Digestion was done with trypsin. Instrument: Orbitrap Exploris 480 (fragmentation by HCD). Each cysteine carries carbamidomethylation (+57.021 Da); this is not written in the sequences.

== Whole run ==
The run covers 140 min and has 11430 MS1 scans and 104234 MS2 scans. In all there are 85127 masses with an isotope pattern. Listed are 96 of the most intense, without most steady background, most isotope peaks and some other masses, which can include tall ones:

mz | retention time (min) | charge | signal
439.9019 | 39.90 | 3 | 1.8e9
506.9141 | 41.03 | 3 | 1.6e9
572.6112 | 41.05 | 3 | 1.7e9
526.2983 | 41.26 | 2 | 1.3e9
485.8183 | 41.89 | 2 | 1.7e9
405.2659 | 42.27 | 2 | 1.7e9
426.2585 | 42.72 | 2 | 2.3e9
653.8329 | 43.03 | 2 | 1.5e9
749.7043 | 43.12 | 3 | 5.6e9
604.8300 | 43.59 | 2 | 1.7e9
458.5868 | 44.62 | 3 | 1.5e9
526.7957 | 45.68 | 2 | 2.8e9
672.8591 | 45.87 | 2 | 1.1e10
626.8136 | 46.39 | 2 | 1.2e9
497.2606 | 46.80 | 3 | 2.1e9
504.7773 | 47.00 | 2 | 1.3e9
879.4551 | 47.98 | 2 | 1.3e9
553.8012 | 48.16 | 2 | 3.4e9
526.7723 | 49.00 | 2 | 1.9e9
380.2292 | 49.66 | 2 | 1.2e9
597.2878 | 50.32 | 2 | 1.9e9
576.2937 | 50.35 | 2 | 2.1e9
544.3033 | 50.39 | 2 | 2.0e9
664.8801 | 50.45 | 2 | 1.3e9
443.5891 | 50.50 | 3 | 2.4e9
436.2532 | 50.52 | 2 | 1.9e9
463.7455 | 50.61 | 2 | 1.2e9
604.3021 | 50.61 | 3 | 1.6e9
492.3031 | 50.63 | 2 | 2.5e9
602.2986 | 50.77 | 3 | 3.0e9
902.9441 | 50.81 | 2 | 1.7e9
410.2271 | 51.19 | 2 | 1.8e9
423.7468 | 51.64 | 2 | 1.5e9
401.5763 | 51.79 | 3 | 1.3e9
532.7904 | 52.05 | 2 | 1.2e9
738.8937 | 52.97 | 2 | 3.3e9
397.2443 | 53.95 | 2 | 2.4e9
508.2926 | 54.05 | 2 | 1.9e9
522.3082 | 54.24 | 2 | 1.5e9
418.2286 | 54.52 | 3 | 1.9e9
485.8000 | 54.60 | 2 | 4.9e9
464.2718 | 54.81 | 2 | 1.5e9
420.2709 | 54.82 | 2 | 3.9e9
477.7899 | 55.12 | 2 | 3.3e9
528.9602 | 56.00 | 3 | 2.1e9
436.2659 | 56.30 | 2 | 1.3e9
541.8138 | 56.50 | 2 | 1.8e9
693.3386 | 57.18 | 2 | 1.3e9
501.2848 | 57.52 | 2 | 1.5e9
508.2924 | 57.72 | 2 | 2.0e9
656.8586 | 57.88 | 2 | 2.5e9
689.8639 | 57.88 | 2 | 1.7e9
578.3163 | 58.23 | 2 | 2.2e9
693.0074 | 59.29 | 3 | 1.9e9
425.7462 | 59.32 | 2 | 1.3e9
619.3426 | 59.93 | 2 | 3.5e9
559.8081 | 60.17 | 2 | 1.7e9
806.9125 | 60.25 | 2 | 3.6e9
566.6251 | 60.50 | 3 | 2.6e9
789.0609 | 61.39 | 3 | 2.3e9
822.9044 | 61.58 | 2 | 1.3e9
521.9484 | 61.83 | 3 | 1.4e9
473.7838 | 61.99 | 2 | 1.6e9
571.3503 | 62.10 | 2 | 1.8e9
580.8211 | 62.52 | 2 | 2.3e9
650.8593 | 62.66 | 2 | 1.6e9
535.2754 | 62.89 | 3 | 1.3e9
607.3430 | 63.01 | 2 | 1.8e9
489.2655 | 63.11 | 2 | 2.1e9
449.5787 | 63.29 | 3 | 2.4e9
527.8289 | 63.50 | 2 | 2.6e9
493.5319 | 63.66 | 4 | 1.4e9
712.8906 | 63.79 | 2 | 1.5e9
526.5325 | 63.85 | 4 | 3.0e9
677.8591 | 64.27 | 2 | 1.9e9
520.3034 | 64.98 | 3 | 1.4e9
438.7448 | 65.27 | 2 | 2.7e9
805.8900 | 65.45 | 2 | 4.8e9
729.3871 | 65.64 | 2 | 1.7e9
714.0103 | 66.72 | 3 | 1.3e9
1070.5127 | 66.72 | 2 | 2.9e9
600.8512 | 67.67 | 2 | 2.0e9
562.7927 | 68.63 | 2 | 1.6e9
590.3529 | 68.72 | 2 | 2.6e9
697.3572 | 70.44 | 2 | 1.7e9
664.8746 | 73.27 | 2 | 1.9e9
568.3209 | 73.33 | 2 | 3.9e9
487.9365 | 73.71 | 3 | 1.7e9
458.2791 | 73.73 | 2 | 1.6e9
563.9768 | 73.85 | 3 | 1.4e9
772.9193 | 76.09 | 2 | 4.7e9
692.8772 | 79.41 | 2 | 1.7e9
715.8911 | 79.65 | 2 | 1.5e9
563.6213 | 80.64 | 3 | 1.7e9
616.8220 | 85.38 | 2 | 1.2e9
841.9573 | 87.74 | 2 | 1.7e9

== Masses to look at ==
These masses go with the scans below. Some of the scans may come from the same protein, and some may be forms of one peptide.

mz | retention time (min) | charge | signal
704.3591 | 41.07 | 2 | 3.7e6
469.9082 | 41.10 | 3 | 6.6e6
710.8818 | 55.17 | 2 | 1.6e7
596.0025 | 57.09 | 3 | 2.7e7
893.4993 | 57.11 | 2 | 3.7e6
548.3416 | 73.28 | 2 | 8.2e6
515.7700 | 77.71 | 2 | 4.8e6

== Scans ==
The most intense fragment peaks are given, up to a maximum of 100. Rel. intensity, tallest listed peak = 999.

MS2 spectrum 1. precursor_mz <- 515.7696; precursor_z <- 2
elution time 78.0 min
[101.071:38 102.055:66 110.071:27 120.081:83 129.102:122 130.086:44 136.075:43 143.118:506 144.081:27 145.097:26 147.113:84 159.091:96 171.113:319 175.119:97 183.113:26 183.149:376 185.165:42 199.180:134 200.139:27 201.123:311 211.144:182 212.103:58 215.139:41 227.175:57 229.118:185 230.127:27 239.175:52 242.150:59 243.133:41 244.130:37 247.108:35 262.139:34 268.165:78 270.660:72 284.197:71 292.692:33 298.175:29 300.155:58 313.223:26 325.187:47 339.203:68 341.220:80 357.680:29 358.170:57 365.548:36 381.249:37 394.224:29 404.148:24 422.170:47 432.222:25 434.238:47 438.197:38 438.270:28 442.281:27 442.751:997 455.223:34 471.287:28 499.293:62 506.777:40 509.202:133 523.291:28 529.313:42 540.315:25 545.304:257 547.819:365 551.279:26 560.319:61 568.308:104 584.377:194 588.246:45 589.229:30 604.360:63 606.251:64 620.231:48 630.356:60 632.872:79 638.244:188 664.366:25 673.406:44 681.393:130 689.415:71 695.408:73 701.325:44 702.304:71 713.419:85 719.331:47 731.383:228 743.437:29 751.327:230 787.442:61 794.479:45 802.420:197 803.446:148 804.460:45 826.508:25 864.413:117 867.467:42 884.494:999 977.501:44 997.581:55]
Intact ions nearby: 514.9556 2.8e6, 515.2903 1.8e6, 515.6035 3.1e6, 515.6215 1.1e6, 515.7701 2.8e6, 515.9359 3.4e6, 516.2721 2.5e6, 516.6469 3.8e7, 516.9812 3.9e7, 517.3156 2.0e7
Best match: DLAWGLAER
Certainty: 90%
From: Alpha/beta hydrolase family protein (BILFYP9_03394, A0A6N2WEJ4, Bacteroides intestinalis)
Interpreted peaks: y(1) (175.119); y(5) (545.304); y(6) (731.383); y(7) (802.420); b(2) (229.118); b(3) (300.155); y(3)-NH3 (358.170); y(6)-NH3²⁺ (357.680); a(2) (201.123); imm E (102.055); imm W (159.091)
Apparently also in the isolation window: AVLGLPIPNIKQER, charge 3, m/z 516.65; its peaks: b(2) (171.113); b(3) (284.197); b(4) (341.220); y(3) (432.222); y(4) (560.319); y(6) (787.442); y(7) (884.494); y(8) (997.581)

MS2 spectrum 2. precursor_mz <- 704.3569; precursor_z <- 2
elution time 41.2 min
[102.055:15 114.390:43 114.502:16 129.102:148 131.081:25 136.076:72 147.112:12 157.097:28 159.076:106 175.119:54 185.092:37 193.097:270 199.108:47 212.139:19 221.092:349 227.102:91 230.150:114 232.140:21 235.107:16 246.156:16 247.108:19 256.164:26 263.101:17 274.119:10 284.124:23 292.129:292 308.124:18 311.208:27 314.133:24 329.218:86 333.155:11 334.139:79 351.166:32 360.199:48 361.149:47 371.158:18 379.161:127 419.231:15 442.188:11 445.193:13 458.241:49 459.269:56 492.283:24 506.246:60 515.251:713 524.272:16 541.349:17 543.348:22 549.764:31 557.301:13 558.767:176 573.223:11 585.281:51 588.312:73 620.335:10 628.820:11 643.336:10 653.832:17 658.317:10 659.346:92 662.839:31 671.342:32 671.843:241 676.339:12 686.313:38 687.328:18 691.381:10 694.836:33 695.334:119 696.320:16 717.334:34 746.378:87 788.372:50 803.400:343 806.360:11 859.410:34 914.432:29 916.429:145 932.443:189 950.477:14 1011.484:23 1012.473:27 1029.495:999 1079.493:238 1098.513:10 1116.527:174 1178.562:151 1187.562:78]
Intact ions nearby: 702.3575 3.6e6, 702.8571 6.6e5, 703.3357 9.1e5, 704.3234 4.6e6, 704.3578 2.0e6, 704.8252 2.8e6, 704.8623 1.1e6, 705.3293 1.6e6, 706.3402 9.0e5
Best match: TKVYGAACVPEGR
Certainty: 99%
From: Alpha/beta hydrolase family protein (BILFYP9_03394, A0A6N2WEJ4, Bacteroides intestinalis)
Interpreted peaks: y(1) (175.119); y(2) (232.140); y(4) (458.241); y(5) (557.301); y(6) (717.334); y(7) (788.372); y(8) (859.410); y(9) (916.429); y(10) (1079.493); y(11) (1178.562); y(12)²⁺ (653.832); b(2) (230.150); b(3) (329.218); b(4) (492.283); b(6) (620.335); b(7) (691.381); b(9) (950.477); b(10)²⁺ (524.272); b(2)-H2O (212.139); b(3)-H2O (311.208); imm E (102.055); imm Y (136.076)
Apparently also in the isolation window: GYASPEGSAEVNAR, charge 2, m/z 704.32; its peaks: b(2) (221.092); y(2) (246.156); b(3) (292.129); y(3) (360.199); b(4) (379.161); y(4) (459.269); y(5) (588.312); y(6) (659.346); y(7) (746.378); y(8) (803.400); y(9) (932.443); y(10) (1029.495); y(11) (1116.527); y(12) (1187.562)

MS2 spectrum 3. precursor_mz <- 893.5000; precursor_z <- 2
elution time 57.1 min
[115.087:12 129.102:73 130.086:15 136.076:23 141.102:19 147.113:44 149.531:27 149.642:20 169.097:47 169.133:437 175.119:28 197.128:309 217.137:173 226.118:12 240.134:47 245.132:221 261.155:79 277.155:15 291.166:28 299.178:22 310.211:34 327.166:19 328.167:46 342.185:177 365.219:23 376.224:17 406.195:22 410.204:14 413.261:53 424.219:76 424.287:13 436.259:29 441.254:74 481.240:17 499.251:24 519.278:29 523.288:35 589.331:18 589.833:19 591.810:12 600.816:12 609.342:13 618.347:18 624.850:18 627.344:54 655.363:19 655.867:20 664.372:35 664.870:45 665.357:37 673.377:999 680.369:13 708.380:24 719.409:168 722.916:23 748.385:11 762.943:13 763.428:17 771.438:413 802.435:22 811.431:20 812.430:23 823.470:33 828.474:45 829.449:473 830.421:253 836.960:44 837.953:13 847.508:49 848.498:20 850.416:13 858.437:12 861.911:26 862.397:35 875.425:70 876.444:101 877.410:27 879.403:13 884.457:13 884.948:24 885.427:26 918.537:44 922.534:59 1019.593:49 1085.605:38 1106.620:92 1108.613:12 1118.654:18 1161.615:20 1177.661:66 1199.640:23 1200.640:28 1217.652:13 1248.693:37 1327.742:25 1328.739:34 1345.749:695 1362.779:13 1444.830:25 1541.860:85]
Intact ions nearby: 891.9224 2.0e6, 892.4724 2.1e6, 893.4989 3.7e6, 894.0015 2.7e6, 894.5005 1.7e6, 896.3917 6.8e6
Best match: LMPVPAASTAKPVVYNK
Certainty: 99%
From: Alpha/beta hydrolase family protein (BILFYP9_03394, A0A6N2WEJ4, Bacteroides intestinalis)
Interpreted peaks: y(1) (147.113); y(2) (261.155); y(3) (424.219); y(4) (523.288); y(6) (719.409); y(7) (847.508); y(8) (918.537); y(9) (1019.593); y(10) (1106.620); y(11) (1177.661); y(11)²⁺ (589.331); y(12) (1248.693); y(12)²⁺ (624.850); y(13) (1345.749); y(13)²⁺ (673.377); y(14) (1444.830); y(14)²⁺ (722.916); y(15) (1541.860); y(15)²⁺ (771.438); y(16)²⁺ (836.960); b(2) (245.132); b(3) (342.185); b(4) (441.254); b(6) (609.342); b(14) (1362.779); b(15)²⁺ (763.428); y(1)-H2O (129.102); y(1)-NH3 (130.086); y(13)-H2O (1327.742); y(13)-H2O²⁺ (664.372); y(13)-NH3²⁺ (664.870); a(2) (217.137); a(4) (413.261); int. PA-CO (141.102); int. PA (169.097); int. PV-CO (169.133); int. PV (197.128); int. PAA (240.134); int. PAAS (327.166); int. MPV (328.167); int. PVPA (365.219); int. PVPAA (436.259); int. PAASTA (499.251); imm Y (136.076); y(11)²⁺ M+1 (589.833); y(13)-H2O M+1 (1328.739)

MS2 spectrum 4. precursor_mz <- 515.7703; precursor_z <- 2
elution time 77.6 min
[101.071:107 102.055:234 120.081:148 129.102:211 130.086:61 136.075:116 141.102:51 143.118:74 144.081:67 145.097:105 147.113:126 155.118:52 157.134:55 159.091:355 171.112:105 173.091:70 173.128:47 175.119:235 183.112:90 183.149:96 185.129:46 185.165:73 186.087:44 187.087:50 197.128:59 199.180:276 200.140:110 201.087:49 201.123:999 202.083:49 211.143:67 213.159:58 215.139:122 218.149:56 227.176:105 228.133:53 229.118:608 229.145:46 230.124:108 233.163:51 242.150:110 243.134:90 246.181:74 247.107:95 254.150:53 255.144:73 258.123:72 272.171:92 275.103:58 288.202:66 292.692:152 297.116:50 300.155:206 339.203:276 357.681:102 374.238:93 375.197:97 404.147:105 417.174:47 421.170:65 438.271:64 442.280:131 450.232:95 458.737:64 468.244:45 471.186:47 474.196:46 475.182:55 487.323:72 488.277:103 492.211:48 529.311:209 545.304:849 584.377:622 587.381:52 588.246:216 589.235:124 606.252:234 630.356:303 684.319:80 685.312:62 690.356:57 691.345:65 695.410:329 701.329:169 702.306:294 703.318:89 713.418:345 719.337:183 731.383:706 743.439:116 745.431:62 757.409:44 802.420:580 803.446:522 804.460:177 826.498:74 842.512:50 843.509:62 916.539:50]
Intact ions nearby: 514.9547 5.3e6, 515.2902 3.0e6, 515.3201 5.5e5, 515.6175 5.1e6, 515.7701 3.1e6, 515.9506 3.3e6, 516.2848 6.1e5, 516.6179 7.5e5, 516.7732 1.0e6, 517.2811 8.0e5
The same precursor as scan 1 and at about the same time. Shared peaks include that scan's b(2), b(3), y(1), y(5), y(6) and y(7).
Best match: DLAWGLAER
Certainty: 99%
From: Alpha/beta hydrolase family protein (BILFYP9_03394, A0A6N2WEJ4, Bacteroides intestinalis)
Interpreted peaks: y(1) (175.119); y(3) (375.197); y(4) (488.277); y(5) (545.304); y(6) (731.383); y(7) (802.420); b(2) (229.118); b(3) (300.155); y(6)-NH3²⁺ (357.681); a(2) (201.123); int. GLA (242.150); imm E (102.055); imm W (159.091)
Apparently also in the isolation window: QYEANIIEPLQVK, charge 3, m/z 515.62; its peaks: y(1) (147.113); y(2) (246.181); y(3) (374.238); b(3) (421.170); y(4) (487.323); b(4) (492.211); y(5) (584.377); b(5) (606.252); y(6) (713.418); b(6) (719.337); y(7) (826.498)

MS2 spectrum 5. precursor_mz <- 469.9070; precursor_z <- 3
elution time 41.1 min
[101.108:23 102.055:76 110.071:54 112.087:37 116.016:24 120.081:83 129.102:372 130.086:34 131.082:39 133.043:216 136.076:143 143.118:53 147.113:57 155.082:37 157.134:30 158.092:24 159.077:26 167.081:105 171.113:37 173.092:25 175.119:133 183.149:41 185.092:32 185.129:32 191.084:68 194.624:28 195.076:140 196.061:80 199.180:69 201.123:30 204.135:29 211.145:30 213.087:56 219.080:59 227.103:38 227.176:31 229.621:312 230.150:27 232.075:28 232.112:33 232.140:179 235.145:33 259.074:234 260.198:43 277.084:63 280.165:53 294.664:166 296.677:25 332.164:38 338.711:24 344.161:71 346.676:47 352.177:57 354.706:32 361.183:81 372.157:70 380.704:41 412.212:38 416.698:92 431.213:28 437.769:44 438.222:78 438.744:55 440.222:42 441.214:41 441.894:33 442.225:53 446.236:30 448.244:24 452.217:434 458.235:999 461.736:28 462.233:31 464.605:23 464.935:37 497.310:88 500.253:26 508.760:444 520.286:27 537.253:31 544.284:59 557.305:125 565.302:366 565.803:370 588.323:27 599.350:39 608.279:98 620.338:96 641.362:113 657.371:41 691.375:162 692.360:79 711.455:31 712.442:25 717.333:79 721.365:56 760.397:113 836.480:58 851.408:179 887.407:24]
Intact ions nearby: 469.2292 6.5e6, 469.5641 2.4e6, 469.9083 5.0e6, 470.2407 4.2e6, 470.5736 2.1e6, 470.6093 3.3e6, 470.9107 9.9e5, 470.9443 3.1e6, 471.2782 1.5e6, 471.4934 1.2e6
Same neutral mass as scan 2, at another charge and at about the same time. Shared peaks include scan 2's b(2), b(6), b(7), y(1), y(2), y(4), y(5) and y(6).
Best match: TKVYGAACVPEGR
Certainty: 99%
From: Alpha/beta hydrolase family protein (BILFYP9_03394, A0A6N2WEJ4, Bacteroides intestinalis)
Interpreted peaks: y(1) (175.119); y(2) (232.140); y(3) (361.183); y(4) (458.235); y(4)²⁺ (229.621); y(5) (557.305); y(6) (717.333); b(2) (230.150); b(6) (620.338); b(7) (691.375); b(8) (851.408); y(1)-NH3 (158.092); y(4)-H2O (440.222); y(4)-NH3 (441.214); imm K (101.108); imm E (102.055); imm R-NH3 (112.087); imm C(cam) (133.043); imm Y (136.076)

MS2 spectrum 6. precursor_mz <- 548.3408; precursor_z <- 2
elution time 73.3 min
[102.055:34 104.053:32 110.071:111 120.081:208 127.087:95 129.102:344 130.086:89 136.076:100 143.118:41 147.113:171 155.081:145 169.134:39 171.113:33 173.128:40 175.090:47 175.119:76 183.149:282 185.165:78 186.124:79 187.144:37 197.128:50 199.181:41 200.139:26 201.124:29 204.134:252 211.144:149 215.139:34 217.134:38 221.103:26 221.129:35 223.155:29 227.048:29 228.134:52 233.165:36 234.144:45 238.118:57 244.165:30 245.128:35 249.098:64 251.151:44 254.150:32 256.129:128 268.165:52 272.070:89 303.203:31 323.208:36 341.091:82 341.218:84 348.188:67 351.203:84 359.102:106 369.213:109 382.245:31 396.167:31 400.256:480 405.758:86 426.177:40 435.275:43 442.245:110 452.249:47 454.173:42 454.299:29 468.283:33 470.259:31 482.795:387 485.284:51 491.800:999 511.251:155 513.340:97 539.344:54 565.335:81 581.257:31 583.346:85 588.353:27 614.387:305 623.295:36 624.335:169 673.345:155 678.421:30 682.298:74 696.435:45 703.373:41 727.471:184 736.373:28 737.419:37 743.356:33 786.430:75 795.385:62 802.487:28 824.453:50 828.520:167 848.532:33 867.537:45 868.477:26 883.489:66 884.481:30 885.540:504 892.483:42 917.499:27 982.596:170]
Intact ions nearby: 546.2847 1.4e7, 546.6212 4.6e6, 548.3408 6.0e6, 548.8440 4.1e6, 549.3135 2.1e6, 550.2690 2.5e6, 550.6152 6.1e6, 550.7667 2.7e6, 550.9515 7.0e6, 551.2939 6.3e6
Best match: LPGTITLPVGK
Certainty: 50%
Other possibilities: LPGTLTLPVGK (prob. 50%)
From: Alpha/beta hydrolase family protein (BILFYP9_03394, A0A6N2WEJ4, Bacteroides intestinalis)
Interpreted peaks (first sequence): y(1) (147.113); y(2) (204.134); y(3) (303.203); y(4) (400.256); y(5) (513.340); y(6) (614.387); y(7) (727.471); y(8) (828.520); y(9) (885.540); y(10) (982.596); y(10)²⁺ (491.800); b(2) (211.144); b(3) (268.165); b(4) (369.213); b(6) (583.346); b(7) (696.435); y(1)-H2O (129.102); y(1)-NH3 (130.086); y(2)-H2O (186.124); y(4)-H2O (382.245); y(8)-H2O²⁺ (405.758); y(9)-H2O (867.537); y(10)-H2O²⁺ (482.795); b(4)-H2O (351.203); b(6)-H2O (565.335); b(7)-H2O (678.421); a(2) (183.149); a(4) (341.218); int. PG-CO (127.087); int. PG (155.081); int. PV-CO (169.134); int. TI-CO (187.144); int. PV (197.128); int. TI (215.139); int. PGT-H2O (238.118); int. PVG (254.150); int. PGT (256.129); int. PGTIT (470.259)

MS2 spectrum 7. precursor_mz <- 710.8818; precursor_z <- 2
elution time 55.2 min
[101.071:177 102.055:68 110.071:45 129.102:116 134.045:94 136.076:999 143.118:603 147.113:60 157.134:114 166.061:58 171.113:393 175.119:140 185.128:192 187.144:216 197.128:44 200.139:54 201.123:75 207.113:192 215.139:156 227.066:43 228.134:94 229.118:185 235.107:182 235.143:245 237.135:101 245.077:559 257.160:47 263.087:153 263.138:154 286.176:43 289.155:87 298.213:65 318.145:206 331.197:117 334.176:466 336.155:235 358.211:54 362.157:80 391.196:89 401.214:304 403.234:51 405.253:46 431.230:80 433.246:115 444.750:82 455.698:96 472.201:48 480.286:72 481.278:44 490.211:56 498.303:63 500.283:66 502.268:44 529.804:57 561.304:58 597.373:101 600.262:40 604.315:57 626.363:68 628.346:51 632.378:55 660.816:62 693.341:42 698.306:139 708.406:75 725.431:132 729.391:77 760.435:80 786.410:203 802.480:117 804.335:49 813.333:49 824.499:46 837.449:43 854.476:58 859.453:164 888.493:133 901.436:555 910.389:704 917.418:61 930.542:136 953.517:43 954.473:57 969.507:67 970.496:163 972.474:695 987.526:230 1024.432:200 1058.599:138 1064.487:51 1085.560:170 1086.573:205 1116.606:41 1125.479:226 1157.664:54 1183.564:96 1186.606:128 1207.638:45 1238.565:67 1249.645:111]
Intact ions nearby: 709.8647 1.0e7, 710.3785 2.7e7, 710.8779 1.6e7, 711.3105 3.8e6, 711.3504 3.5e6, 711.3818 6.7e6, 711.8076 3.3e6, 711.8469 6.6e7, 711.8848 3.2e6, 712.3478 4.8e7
Best match: unassigned
Part of the spectrum fits: AVYVQKLQQVED, charge 2, m/z 710.38; its peaks: y(1) (134.045); b(2) (171.113); y(2) (263.087); b(3) (334.176); y(3) (362.157); b(4) (433.246); y(4) (490.211); b(5) (561.304); b(7) (802.480); y(7) (859.453); b(8) (930.542); b(9) (1058.599); y(9) (1086.573); b(10) (1157.664); y(10) (1249.645)

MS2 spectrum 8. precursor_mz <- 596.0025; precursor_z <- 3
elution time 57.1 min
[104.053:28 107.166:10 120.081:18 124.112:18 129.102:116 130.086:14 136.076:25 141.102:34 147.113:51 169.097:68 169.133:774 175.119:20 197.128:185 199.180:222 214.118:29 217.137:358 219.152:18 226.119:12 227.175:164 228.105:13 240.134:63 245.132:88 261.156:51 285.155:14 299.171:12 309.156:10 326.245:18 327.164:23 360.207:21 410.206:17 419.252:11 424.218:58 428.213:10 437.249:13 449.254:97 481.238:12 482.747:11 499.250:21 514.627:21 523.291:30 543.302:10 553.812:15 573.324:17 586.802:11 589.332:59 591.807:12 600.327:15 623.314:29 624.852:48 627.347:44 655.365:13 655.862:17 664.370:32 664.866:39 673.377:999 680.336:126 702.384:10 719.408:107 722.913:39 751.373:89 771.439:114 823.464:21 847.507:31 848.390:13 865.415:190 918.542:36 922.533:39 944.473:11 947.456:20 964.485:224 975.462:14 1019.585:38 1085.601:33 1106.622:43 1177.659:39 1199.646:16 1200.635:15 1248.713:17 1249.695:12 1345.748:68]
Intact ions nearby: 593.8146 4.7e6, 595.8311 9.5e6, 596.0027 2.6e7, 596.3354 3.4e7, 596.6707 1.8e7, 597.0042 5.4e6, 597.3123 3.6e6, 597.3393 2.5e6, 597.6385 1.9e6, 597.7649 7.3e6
The same neutral mass as scan 3, at another charge and at about the same time. Shared peaks include that scan's y(10), y(11), y(11)²⁺, y(12)²⁺, y(13), y(13)²⁺, y(14)²⁺ and y(15)²⁺.
Best match: LMPVPAASTAKPVVYNK
Certainty: 99%
From: Alpha/beta hydrolase family protein (BILFYP9_03394, A0A6N2WEJ4, Bacteroides intestinalis)
Interpreted peaks: y(1) (147.113); y(2) (261.156); y(3) (424.218); y(4) (523.291); y(6) (719.408); y(6)²⁺ (360.207); y(7) (847.507); y(8) (918.542); y(9) (1019.585); y(10) (1106.622); y(10)²⁺ (553.812); y(11) (1177.659); y(11)²⁺ (589.332); y(12)²⁺ (624.852); y(13) (1345.748); y(13)²⁺ (673.377); y(14)²⁺ (722.913); y(15)²⁺ (771.439); y(15)³⁺ (514.627); b(2) (245.132); y(1)-H2O (129.102); y(1)-NH3 (130.086); y(6)-NH3 (702.384); y(13)-H2O²⁺ (664.370); y(13)-NH3²⁺ (664.866); a(2) (217.137); int. PA-CO (141.102); int. PA (169.097); int. PV-CO (169.133); int. PV (197.128); int. PAA (240.134); int. PAAS (327.164); int. PAAST (428.213); int. PAASTA (499.250); imm M (104.053); imm Y (136.076)
Apparently also in the isolation window: LIVNAGGEYVR, charge 2, m/z 595.83; its peaks: y(1) (175.119); b(2) (227.175); b(3) (326.245); y(3) (437.249); y(5) (623.314); y(6) (680.336); y(7) (751.373); y(8) (865.415); y(9) (964.485)

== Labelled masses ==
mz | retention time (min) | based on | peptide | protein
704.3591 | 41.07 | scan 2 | TKVYGAACVPEGR | Alpha/beta hydrolase family protein (A0A6N2WEJ4)
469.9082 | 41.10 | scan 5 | TKVYGAACVPEGR | Alpha/beta hydrolase family protein (A0A6N2WEJ4)
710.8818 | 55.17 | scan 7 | unassigned | -
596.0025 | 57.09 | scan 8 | LMPVPAASTAKPVVYNK | Alpha/beta hydrolase family protein (A0A6N2WEJ4)
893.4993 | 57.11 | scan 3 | LMPVPAASTAKPVVYNK | Alpha/beta hydrolase family protein (A0A6N2WEJ4)
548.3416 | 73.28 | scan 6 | LPGTITLPVGK (I or L uncertain) | Alpha/beta hydrolase family protein (A0A6N2WEJ4)
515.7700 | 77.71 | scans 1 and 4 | DLAWGLAER | Alpha/beta hydrolase family protein (A0A6N2WEJ4)

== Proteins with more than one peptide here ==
- Scans 1, 2, 3, 4, 5, 6 and 8: 4 peptides of Alpha/beta hydrolase family protein (BILFYP9_03394, A0A6N2WEJ4, Bacteroides intestinalis). These scans cover residues 124-140, 157-167, 196-204 and 215-227 of its 446 residues.